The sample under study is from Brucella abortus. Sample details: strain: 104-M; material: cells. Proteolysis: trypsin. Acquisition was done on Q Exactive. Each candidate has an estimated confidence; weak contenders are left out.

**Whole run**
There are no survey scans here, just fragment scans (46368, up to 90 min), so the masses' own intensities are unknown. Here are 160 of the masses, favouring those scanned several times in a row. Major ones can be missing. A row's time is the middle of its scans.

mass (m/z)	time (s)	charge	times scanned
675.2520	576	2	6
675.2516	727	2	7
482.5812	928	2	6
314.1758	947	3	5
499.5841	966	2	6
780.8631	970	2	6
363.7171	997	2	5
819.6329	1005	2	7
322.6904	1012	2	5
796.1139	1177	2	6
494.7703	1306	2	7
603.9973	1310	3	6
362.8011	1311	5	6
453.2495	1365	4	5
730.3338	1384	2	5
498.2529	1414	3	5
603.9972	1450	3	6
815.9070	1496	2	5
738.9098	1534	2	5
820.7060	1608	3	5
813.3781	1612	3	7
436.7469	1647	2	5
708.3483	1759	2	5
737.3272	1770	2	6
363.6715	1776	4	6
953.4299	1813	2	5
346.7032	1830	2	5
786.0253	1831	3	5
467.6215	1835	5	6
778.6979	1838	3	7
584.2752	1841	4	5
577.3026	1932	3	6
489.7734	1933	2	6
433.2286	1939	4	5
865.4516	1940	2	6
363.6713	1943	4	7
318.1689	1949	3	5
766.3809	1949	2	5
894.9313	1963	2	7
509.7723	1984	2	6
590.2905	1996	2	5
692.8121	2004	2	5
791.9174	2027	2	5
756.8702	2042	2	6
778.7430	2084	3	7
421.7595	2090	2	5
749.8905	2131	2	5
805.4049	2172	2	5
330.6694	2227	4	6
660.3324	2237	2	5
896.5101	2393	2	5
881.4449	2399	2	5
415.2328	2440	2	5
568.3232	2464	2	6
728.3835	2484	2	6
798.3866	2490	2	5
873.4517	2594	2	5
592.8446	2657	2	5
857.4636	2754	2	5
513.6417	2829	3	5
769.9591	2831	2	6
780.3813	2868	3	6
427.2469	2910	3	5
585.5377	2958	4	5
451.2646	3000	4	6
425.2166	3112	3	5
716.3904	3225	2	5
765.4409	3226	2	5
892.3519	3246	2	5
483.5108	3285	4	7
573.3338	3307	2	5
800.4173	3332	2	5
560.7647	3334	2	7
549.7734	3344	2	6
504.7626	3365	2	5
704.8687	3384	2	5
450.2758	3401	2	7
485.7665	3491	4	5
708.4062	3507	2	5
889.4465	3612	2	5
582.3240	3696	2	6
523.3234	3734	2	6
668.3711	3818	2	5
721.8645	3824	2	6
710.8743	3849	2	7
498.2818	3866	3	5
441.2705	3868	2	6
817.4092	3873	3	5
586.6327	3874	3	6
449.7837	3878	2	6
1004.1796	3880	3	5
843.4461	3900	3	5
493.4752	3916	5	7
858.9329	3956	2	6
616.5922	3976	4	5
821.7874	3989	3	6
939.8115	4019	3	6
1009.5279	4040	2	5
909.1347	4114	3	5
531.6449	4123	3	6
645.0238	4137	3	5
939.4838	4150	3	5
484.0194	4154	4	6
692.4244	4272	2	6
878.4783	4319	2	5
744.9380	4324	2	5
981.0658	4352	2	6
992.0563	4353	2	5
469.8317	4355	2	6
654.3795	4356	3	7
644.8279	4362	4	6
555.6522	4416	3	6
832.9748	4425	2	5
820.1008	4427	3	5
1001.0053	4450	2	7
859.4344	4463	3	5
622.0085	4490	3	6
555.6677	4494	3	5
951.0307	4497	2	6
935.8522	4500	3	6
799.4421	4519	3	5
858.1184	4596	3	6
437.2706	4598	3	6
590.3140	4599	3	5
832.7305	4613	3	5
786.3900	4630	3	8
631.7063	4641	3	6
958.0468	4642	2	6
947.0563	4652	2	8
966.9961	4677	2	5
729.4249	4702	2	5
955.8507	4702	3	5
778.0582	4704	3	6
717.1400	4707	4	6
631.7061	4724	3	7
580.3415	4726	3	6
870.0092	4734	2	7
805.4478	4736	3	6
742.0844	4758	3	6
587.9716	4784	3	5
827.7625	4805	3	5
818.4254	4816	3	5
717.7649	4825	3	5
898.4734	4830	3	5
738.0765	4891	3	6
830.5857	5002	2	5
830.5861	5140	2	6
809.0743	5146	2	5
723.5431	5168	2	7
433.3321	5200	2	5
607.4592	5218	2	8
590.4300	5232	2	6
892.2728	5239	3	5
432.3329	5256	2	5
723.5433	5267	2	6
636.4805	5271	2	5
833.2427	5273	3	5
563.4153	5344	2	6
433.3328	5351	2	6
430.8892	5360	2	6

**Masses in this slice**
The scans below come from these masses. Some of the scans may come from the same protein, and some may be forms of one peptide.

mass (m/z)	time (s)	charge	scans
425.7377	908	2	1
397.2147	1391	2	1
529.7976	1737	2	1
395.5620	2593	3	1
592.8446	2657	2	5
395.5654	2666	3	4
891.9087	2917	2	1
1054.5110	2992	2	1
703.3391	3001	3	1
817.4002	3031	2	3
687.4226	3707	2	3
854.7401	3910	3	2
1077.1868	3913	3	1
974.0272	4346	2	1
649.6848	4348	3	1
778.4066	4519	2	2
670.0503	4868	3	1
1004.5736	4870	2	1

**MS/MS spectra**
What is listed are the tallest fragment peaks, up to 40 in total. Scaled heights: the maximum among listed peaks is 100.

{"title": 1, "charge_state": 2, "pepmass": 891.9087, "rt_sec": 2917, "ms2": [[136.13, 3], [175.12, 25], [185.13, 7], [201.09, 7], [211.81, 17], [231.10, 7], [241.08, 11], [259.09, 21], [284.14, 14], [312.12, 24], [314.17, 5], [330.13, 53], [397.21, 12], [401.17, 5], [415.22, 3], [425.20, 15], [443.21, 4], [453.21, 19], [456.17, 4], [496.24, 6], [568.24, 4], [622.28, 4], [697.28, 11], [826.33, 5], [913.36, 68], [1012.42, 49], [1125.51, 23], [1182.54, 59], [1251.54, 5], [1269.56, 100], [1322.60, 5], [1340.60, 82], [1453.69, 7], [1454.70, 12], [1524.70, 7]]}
Top candidate: EEALASGLVSEEDYDR - 99%
Source protein: Fumarate hydratase class II (fumC, Q579Q3)
Fragment ions: 175.12 -> y1, 453.21 -> y3, 568.24 -> y4, 697.28 -> y5, 826.33 -> y6, 913.36 -> y7, 1012.42 -> y8, 1125.51 -> y9, 1182.54 -> y10, 1269.56 -> y11, 1340.60 -> y12, 1453.69 -> y13, 259.09 -> b2, 330.13 -> b3, 443.21 -> b4, 1322.60 -> y12-H2O, 241.08 -> b2-H2O, 312.12 -> b3-H2O, 425.20 -> b4-H2O, 496.24 -> b5-H2O, 231.10 -> a2, 415.22 -> a4, 185.13 -> AL internal, 201.09 -> EA internal, 314.17 -> EAL internal

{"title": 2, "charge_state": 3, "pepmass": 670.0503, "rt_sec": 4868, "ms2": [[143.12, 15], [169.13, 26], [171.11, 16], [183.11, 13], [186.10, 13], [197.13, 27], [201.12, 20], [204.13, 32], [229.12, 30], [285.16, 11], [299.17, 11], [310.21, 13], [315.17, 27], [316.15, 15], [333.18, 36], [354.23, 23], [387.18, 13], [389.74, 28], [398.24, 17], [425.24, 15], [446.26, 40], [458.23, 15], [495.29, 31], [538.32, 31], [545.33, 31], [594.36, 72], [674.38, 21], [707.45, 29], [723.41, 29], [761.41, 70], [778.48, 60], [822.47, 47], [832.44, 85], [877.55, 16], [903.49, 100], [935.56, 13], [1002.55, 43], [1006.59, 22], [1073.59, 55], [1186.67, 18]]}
Top candidate: LDPVLGQVIAVAASEVIEGK - 99%
Source protein: Fumarate hydratase class II (fumC, Q579Q3)
Fragment ions: 204.13 -> y2, 333.18 -> y3, 446.26 -> y4, 545.33 -> y5, 674.38 -> y6, 761.41 -> y7, 832.44 -> y8, 903.49 -> y9, 1002.55 -> y10, 1073.59 -> y11, 1186.67 -> y12, 229.12 -> b2, 425.24 -> b4, 538.32 -> b5, 723.41 -> b7, 822.47 -> b8, 935.56 -> b9, 1006.59 -> b10, 315.17 -> y3-H2O, 316.15 -> y3-NH3, 201.12 -> a2, 143.12 -> LG-CO internal, 169.13 -> PV-CO internal, 171.11 -> LG internal, 197.13 -> PV internal, 285.16 -> GQV internal, 299.17 -> LGQ internal, 310.21 -> PVL internal, 398.24 -> VLGQ internal, 495.29 -> PVLGQ internal, 594.36 -> PVLGQV internal

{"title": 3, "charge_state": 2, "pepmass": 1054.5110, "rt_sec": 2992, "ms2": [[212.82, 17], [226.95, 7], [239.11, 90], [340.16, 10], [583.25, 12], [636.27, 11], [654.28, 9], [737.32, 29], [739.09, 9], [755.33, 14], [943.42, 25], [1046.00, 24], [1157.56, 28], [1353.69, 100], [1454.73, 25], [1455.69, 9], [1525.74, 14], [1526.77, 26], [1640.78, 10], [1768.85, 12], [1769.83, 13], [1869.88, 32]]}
Top candidate: THTQDATPVTLGQEFSGYR - 90%
Source protein: Fumarate hydratase class II (fumC, Q579Q3)
Fragment ions: 943.42 -> y8, 1157.56 -> y10, 1353.69 -> y12, 1454.73 -> y13, 1525.74 -> y14, 1640.78 -> y15, 1768.85 -> y16, 1869.88 -> y17, 239.11 -> b2, 340.16 -> b3, 583.25 -> b5, 654.28 -> b6, 755.33 -> b7, 636.27 -> b6-H2O, 737.32 -> b7-H2O, 1046.00 -> precursor-NH3++

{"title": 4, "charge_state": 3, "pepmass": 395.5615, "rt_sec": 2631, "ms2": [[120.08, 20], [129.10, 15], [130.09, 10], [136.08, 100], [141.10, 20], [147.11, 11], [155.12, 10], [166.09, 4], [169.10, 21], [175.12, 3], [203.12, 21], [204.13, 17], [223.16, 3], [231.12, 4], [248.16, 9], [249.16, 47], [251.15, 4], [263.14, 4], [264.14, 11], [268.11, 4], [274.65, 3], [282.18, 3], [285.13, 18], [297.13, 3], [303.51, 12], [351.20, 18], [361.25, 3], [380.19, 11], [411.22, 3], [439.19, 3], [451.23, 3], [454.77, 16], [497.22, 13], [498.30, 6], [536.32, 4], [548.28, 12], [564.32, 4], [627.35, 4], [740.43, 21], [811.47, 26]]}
Top candidate: LYPALEHLTK - 99%
Source protein: Fumarate hydratase class II (fumC, Q579Q3)
Fragment ions: 147.11 -> y1, 248.16 -> y2, 361.25 -> y3, 498.30 -> y4, 627.35 -> y5, 740.43 -> y6, 811.47 -> y7, 454.77 -> y8++, 303.51 -> y8+++, 129.10 -> y1-H2O, 130.09 -> y1-NH3, 249.16 -> a2, 141.10 -> PA-CO internal, 169.10 -> PA internal, 223.16 -> HL-CO internal, 251.15 -> HL internal, 282.18 -> PAL internal, 380.19 -> LEH internal, 411.22 -> PALE internal, 451.23 -> ALEH internal, 548.28 -> PALEH internal, 136.08 -> immonium Y

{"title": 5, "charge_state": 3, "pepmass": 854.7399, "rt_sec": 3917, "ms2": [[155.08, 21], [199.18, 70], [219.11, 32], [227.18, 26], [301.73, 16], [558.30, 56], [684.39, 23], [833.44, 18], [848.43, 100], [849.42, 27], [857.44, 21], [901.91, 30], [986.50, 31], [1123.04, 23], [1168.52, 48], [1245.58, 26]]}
Top candidate: LLSDTMVSFADHC[Carbamidomethyl]VEGIEPNTAR - 90%
Source protein: Fumarate hydratase class II (fumC, Q579Q3)
Fragment ions: 558.30 -> y5, 857.44 -> y8, 986.50 -> y9, 1245.58 -> y11, 901.91 -> y16++, 1168.52 -> y21++, 227.18 -> b2, 199.18 -> a2, 219.11 -> FA internal

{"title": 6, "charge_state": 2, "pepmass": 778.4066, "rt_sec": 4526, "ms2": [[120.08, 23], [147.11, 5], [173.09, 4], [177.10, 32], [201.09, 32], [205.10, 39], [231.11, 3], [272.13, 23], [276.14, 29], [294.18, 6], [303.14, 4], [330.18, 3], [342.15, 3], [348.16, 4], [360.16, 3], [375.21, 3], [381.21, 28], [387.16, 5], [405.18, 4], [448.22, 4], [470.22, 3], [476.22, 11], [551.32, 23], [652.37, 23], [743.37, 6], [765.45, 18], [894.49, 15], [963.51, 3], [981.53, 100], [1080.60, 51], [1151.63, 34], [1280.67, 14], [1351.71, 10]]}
Top candidate: GFAEAVSEITGLSFK - 99%
Source protein: Fumarate hydratase class II (fumC, Q579Q3)
Fragment ions: 147.11 -> y1, 294.18 -> y2, 381.21 -> y3, 551.32 -> y5, 652.37 -> y6, 765.45 -> y7, 894.49 -> y8, 981.53 -> y9, 1080.60 -> y10, 1151.63 -> y11, 1280.67 -> y12, 1351.71 -> y13, 205.10 -> b2, 276.14 -> b3, 405.18 -> b4, 476.22 -> b5, 963.51 -> y9-H2O, 387.16 -> b4-H2O, 177.10 -> a2, 448.22 -> a5, 173.09 -> AE-CO internal, 201.09 -> AE internal, 272.13 -> AEA internal, 348.16 -> FAE internal, 120.08 -> immonium F

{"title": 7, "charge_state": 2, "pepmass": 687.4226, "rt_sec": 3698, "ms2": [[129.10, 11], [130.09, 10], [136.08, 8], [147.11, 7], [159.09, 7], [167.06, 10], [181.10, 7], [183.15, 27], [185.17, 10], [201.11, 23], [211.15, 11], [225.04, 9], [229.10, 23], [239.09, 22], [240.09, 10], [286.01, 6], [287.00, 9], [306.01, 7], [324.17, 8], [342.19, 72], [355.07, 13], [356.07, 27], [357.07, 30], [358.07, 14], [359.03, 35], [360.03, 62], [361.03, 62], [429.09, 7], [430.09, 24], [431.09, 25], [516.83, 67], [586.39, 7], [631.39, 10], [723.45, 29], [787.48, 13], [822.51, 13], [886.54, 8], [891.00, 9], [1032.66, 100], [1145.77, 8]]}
Top candidate: MPLPLVHALGVVK - 99%
Source protein: Fumarate hydratase class II (fumC, Q579Q3)
Fragment ions: 147.11 -> y1, 586.39 -> y6, 723.45 -> y7, 1032.66 -> y10, 516.83 -> y10++, 229.10 -> b2, 342.19 -> b3, 129.10 -> y1-H2O, 130.09 -> y1-NH3, 324.17 -> b3-H2O, 201.11 -> a2, 183.15 -> PL-CO internal, 211.15 -> PL internal

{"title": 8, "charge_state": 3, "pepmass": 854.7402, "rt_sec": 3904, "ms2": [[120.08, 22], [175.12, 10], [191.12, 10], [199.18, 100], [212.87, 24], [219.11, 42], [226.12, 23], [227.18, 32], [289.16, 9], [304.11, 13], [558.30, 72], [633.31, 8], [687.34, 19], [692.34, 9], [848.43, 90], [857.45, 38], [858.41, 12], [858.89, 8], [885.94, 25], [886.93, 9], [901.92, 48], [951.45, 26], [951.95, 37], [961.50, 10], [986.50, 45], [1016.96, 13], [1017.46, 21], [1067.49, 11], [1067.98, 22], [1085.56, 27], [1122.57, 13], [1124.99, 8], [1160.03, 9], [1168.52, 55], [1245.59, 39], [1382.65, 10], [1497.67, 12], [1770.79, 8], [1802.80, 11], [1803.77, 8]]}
The same precursor as scan 5 and at about the same time. The peaks in common include scan 5's b2, y5, y8, y9, y11, y16++ and y21++.
Top candidate: LLSDTMVSFADHC[Carbamidomethyl]VEGIEPNTAR - 99%
Source protein: Fumarate hydratase class II (fumC, Q579Q3)
Fragment ions: 175.12 -> y1, 558.30 -> y5, 687.34 -> y6, 857.45 -> y8, 986.50 -> y9, 1085.56 -> y10, 1245.59 -> y11, 1382.65 -> y12, 1497.67 -> y13, 858.41 -> y15++, 1802.80 -> y16, 901.92 -> y16++, 951.45 -> y17++, 1016.96 -> y18++, 1067.49 -> y19++, 1124.99 -> y20++, 1168.52 -> y21++, 227.18 -> b2, 1160.03 -> y21-NH3++, 199.18 -> a2, 191.12 -> FA-CO internal, 219.11 -> FA internal, 304.11 -> SDT internal, 120.08 -> immonium F, 951.95 -> y17++ isotope, 1017.46 -> y18++ isotope, 1067.98 -> y19++ isotope

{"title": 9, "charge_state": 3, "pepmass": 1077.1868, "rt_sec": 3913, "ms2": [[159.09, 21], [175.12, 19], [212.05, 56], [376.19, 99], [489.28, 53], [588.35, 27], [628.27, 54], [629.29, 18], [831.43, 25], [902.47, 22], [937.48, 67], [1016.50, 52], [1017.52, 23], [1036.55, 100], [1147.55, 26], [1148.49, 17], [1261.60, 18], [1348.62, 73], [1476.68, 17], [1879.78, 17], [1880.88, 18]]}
Top candidate: LDDHFPLVVWQTGSGTQSNMNANEVISNR - 99%
Source protein: Fumarate hydratase class II (fumC, Q579Q3)
Fragment ions: 175.12 -> y1, 376.19 -> y3, 489.28 -> y4, 588.35 -> y5, 831.43 -> y7, 902.47 -> y8, 1016.50 -> y9, 1147.55 -> y10, 1261.60 -> y11, 1348.62 -> y12, 1476.68 -> y13, 628.27 -> b5, 937.48 -> b8, 1036.55 -> b9, 159.09 -> immonium W

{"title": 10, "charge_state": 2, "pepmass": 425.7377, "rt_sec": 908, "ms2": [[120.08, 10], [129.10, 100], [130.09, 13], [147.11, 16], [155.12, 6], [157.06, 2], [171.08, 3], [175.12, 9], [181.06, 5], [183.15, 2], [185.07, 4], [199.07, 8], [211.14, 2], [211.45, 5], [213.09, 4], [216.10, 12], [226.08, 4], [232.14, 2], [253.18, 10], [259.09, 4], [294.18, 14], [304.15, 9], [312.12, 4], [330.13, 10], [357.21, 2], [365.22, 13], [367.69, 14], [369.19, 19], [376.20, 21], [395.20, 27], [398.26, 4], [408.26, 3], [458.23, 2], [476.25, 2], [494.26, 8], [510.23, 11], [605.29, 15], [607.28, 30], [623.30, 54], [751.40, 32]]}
Top candidate: VKEEAFK - 99%
Source protein: Fumarate hydratase class II (fumC, Q579Q3)
Fragment ions: 147.11 -> y1, 294.18 -> y2, 365.22 -> y3, 494.26 -> y4, 623.30 -> y5, 751.40 -> y6, 376.20 -> y6++, 357.21 -> b3, 129.10 -> y1-H2O, 476.25 -> y4-H2O, 605.29 -> y5-H2O, 367.69 -> y6-NH3++, 211.14 -> b2-NH3, 312.12 -> EEA-H2O internal, 330.13 -> EEA internal, 458.23 -> KEEA internal, 120.08 -> immonium F

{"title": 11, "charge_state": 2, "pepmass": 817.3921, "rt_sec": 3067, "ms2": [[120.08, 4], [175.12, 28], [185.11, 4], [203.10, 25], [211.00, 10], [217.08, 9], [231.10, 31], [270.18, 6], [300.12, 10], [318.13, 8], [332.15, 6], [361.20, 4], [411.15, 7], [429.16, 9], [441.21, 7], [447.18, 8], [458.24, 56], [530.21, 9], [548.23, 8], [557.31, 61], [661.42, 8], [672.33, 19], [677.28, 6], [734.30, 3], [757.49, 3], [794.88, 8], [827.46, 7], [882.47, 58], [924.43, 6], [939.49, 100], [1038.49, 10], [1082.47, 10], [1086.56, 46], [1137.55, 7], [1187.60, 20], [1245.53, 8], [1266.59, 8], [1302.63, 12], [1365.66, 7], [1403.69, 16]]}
Top candidate: TETDTFGPIDVPADR - 99%
Source protein: Fumarate hydratase class II (fumC, Q579Q3)
Fragment ions: 175.12 -> y1, 458.24 -> y4, 557.31 -> y5, 672.33 -> y6, 882.47 -> y8, 939.49 -> y9, 1086.56 -> y10, 1187.60 -> y11, 1302.63 -> y12, 1403.69 -> y13, 231.10 -> b2, 332.15 -> b3, 441.21 -> y4-NH3, 429.16 -> b4-H2O, 530.21 -> b5-H2O, 677.28 -> b6-H2O, 734.30 -> b7-H2O, 203.10 -> a2, 217.08 -> TD internal, 300.12 -> TDT-H2O internal, 318.13 -> TDT internal, 120.08 -> immonium F

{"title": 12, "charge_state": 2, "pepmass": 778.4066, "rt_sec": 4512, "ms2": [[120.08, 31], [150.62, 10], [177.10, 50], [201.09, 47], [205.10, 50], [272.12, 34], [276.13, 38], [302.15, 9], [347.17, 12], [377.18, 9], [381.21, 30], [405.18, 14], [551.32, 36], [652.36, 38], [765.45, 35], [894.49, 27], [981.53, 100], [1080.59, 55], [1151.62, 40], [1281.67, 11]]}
The same precursor as scan 6 and at about the same time. The peaks in common include that scan's y3, y5, y6, y7, y8, y9, y10 and y11.
Top candidate: GFAEAVSEITGLSFK - 99%
Source protein: Fumarate hydratase class II (fumC, Q579Q3)
Fragment ions: 381.21 -> y3, 551.32 -> y5, 652.36 -> y6, 765.45 -> y7, 894.49 -> y8, 981.53 -> y9, 1080.59 -> y10, 1151.62 -> y11, 205.10 -> b2, 276.13 -> b3, 405.18 -> b4, 177.10 -> a2, 377.18 -> a4, 201.09 -> AE internal, 272.12 -> AEA internal, 120.08 -> immonium F

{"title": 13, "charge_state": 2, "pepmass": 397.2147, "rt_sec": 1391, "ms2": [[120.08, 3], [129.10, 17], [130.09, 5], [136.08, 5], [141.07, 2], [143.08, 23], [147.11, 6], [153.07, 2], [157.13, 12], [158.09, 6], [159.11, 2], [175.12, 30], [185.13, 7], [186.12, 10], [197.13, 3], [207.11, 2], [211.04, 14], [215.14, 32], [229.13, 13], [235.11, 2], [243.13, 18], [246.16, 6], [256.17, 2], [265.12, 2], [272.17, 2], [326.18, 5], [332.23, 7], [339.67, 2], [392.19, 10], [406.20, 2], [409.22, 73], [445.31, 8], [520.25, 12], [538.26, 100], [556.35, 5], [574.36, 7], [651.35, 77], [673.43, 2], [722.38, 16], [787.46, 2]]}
Top candidate: AALEYAR - 99%
Source protein: Fumarate hydratase class II (fumC, Q579Q3)
Fragment ions: 175.12 -> y1, 246.16 -> y2, 409.22 -> y3, 538.26 -> y4, 651.35 -> y5, 326.18 -> y5++, 722.38 -> y6, 143.08 -> b2, 256.17 -> b3, 158.09 -> y1-NH3, 229.13 -> y2-NH3, 392.19 -> y3-NH3, 520.25 -> y4-H2O, 157.13 -> AL-CO internal, 185.13 -> AL internal, 207.11 -> YA-CO internal, 235.11 -> YA internal, 406.20 -> LEY internal, 136.08 -> immonium Y
Probable second peptide in the scan: LEGTNVELGKK [z=3] - 147.11 -> y1, 243.13 -> b2, 332.23 -> y3, 445.31 -> y4, 574.36 -> y5, 673.43 -> y6

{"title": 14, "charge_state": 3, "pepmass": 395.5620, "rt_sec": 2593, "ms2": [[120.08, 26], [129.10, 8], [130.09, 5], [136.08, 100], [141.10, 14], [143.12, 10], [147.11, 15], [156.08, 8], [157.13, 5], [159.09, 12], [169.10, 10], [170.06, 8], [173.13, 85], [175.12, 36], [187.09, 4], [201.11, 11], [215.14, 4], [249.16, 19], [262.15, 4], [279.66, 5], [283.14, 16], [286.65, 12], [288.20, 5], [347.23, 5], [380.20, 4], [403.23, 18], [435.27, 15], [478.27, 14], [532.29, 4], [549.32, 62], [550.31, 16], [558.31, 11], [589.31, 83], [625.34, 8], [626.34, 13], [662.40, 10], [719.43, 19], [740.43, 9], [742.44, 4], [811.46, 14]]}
Same precursor as scan 4. The peaks in common include scan 4's y1, y6 and y7.
Top candidate: LYPALEHLTK - 90%
Source protein: Fumarate hydratase class II (fumC, Q579Q3)
Fragment ions: 147.11 -> y1, 740.43 -> y6, 811.46 -> y7, 129.10 -> y1-H2O, 130.09 -> y1-NH3, 249.16 -> a2, 136.08 -> immonium Y

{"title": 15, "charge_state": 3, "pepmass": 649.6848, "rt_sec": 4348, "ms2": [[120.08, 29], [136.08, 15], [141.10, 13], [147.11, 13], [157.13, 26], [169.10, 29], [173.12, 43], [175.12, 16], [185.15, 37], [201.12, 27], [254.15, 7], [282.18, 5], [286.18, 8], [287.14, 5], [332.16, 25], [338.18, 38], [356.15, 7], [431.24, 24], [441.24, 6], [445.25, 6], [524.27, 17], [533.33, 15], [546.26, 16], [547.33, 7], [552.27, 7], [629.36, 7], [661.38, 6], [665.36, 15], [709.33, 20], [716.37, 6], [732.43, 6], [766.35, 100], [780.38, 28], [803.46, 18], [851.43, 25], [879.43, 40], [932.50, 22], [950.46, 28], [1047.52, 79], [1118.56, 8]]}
Top candidate: SLMLVTALAPAIGYDNAAR - 99%
Source protein: Fumarate hydratase class II (fumC, Q579Q3)
Fragment ions: 175.12 -> y1, 431.24 -> y4, 546.26 -> y5, 709.33 -> y6, 766.35 -> y7, 879.43 -> y8, 950.46 -> y9, 1047.52 -> y10, 524.27 -> y10++, 1118.56 -> y11, 201.12 -> b2, 332.16 -> b3, 445.25 -> b4, 141.10 -> AP-CO internal, 169.10 -> AP internal, 282.18 -> LAP internal, 286.18 -> TAL internal, 136.08 -> immonium Y

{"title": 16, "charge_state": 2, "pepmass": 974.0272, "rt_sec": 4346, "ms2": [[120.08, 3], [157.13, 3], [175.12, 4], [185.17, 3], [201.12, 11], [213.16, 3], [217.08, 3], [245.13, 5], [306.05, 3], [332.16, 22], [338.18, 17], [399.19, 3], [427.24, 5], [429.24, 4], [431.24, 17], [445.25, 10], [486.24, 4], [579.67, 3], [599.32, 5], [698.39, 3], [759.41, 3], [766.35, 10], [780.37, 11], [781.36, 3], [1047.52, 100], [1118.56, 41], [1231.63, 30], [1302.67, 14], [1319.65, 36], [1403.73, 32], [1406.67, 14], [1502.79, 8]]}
The same neutral mass as scan 15, in a different charge state and at about the same time. Shared peaks include that scan's b2, b3, b4, y1, y4, y7, y10 and y11.
Top candidate: SLMLVTALAPAIGYDNAAR - 99%
Source protein: Fumarate hydratase class II (fumC, Q579Q3)
Fragment ions: 175.12 -> y1, 431.24 -> y4, 766.35 -> y7, 1047.52 -> y10, 1118.56 -> y11, 1231.63 -> y12, 1302.67 -> y13, 1403.73 -> y14, 1502.79 -> y15, 201.12 -> b2, 332.16 -> b3, 445.25 -> b4, 427.24 -> b4-H2O, 698.39 -> b7-H2O, 185.17 -> LV-CO internal, 213.16 -> LV internal, 245.13 -> LM internal

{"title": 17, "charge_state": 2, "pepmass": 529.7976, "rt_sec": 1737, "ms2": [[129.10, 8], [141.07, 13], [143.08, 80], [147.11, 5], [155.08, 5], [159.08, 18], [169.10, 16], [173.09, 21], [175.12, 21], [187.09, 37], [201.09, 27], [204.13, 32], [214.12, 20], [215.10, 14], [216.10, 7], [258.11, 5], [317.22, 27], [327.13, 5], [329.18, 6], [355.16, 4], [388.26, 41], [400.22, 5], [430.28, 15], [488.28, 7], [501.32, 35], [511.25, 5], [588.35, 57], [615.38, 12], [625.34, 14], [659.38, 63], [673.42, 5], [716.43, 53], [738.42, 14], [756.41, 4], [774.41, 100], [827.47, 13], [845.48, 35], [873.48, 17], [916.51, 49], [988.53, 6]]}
Top candidate: AAAETNIALGK - 99%
Source protein: Fumarate hydratase class II (fumC, Q579Q3)
Fragment ions: 147.11 -> y1, 204.13 -> y2, 317.22 -> y3, 388.26 -> y4, 615.38 -> y6, 716.43 -> y7, 845.48 -> y8, 916.51 -> y9, 143.08 -> b2, 214.12 -> b3, 129.10 -> y1-H2O, 827.47 -> y8-H2O, 329.18 -> TNI internal, 400.22 -> TNIA internal

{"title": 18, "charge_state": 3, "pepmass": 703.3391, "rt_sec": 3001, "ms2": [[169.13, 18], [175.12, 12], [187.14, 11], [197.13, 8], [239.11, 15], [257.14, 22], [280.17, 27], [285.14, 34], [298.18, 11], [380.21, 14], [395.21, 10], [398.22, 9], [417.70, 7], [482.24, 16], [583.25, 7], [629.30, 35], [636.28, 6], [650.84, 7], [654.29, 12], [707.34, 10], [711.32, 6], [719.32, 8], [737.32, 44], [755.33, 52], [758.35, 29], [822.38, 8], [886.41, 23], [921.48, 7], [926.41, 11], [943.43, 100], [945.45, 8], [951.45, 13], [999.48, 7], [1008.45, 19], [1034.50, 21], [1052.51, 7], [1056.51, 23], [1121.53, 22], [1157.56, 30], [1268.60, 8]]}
The same neutral mass as scan 3, at another charge and at about the same time. Shared peaks include scan 3's b2, b5, b6, b7, y8 and y10.
Top candidate: THTQDATPVTLGQEFSGYR - 99%
Source protein: Fumarate hydratase class II (fumC, Q579Q3)
Fragment ions: 175.12 -> y1, 395.21 -> y3, 482.24 -> y4, 629.30 -> y5, 758.35 -> y6, 886.41 -> y7, 943.43 -> y8, 1056.51 -> y9, 1157.56 -> y10, 239.11 -> b2, 583.25 -> b5, 654.29 -> b6, 755.33 -> b7, 951.45 -> b9, 1052.51 -> b10, 926.41 -> y8-NH3, 636.28 -> b6-H2O, 737.32 -> b7-H2O, 417.70 -> b8-H2O++, 1034.50 -> b10-H2O, 169.13 -> PV-CO internal, 197.13 -> PV internal, 280.17 -> TPV-H2O internal, 298.18 -> TPV internal
Probable second peptide in the scan: HFIWDTGAAMEK [z=2] - 285.14 -> b2, 398.22 -> b3, 707.34 -> y7, 999.48 -> b9, 1008.45 -> y9, 1121.53 -> y10, 1268.60 -> y11

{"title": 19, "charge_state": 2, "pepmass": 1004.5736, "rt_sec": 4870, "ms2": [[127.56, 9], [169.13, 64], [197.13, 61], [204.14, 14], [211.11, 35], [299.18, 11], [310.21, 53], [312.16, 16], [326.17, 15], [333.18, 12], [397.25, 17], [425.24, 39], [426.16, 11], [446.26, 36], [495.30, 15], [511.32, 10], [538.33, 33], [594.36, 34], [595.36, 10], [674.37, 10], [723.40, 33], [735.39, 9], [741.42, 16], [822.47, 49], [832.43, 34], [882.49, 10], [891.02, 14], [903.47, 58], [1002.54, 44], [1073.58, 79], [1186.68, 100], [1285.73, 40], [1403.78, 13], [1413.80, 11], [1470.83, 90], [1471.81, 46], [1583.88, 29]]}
Same neutral mass as scan 2, in a different charge state and at about the same time. The peaks in common include that scan's y3, y4, y6, y8, y9, y10, y11 and y12.
Top candidate: LDPVLGQVIAVAASEVIEGK - 99%
Source protein: Fumarate hydratase class II (fumC, Q579Q3)
Fragment ions: 204.14 -> y2, 333.18 -> y3, 446.26 -> y4, 674.37 -> y6, 832.43 -> y8, 903.47 -> y9, 1002.54 -> y10, 1073.58 -> y11, 1186.68 -> y12, 1285.73 -> y13, 1413.80 -> y14, 1470.83 -> y15, 1583.88 -> y16, 326.17 -> b3, 425.24 -> b4, 538.33 -> b5, 723.40 -> b7, 822.47 -> b8, 397.25 -> a4, 169.13 -> PV-CO internal, 197.13 -> PV internal, 310.21 -> PVL internal, 312.16 -> DPV internal, 495.30 -> PVLGQ internal, 594.36 -> PVLGQV internal

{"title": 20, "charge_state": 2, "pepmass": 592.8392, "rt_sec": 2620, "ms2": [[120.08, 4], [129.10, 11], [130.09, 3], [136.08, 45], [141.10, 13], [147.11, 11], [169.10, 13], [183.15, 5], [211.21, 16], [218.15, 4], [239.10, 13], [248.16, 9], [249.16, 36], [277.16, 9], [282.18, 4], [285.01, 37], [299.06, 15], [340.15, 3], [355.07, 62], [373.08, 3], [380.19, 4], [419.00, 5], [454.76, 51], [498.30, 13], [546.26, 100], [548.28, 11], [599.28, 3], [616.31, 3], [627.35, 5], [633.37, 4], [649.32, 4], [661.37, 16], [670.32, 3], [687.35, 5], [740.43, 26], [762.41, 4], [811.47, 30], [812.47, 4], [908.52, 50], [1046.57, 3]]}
Same neutral mass as scan 14, at another charge and at about the same time. The peaks in common include scan 14's y1, y6 and y7.
Top candidate: LYPALEHLTK - 99%
Source protein: Fumarate hydratase class II (fumC, Q579Q3)
Fragment ions: 147.11 -> y1, 248.16 -> y2, 498.30 -> y4, 627.35 -> y5, 740.43 -> y6, 811.47 -> y7, 908.52 -> y8, 454.76 -> y8++, 277.16 -> b2, 129.10 -> y1-H2O, 130.09 -> y1-NH3, 249.16 -> a2, 141.10 -> PA-CO internal, 169.10 -> PA internal, 282.18 -> PAL internal, 380.19 -> LEH internal, 548.28 -> PALEH internal, 661.37 -> PALEHL internal, 136.08 -> immonium Y

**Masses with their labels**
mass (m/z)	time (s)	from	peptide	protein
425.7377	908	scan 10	VKEEAFK	fumC
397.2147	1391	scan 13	AALEYAR	fumC
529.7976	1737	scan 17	AAAETNIALGK	fumC
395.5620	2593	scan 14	LYPALEHLTK	fumC
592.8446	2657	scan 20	LYPALEHLTK	fumC
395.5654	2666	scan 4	LYPALEHLTK	fumC
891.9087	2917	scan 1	EEALASGLVSEEDYDR	fumC
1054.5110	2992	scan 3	THTQDATPVTLGQEFSGYR	fumC
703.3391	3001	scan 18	THTQDATPVTLGQEFSGYR	fumC
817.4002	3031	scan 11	TETDTFGPIDVPADR	fumC
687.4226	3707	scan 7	MPLPLVHALGVVK	fumC
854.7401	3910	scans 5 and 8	LLSDTMVSFADHC[Carbamidomethyl]VEGIEPNTAR	fumC
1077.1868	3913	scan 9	LDDHFPLVVWQTGSGTQSNMNANEVISNR	fumC
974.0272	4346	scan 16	SLMLVTALAPAIGYDNAAR	fumC
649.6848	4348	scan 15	SLMLVTALAPAIGYDNAAR	fumC
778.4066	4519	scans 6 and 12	GFAEAVSEITGLSFK	fumC
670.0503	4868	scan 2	LDPVLGQVIAVAASEVIEGK	fumC
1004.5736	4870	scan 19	LDPVLGQVIAVAASEVIEGK	fumC

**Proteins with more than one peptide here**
- Scans 1, 2, 3, 4, 5, 6, 7, 8, 9, 10, 11, 12, 13, 14, 15, 16, 17, 18, 19 and 20: 13 peptides of Fumarate hydratase class II (fumC, Q579Q3). These scans cover residues 6-20, 40-52, 54-113, 160-169, 173-179, 187-212, 245-259, 375-397, 405-423 and 437-452 of its 463 residues.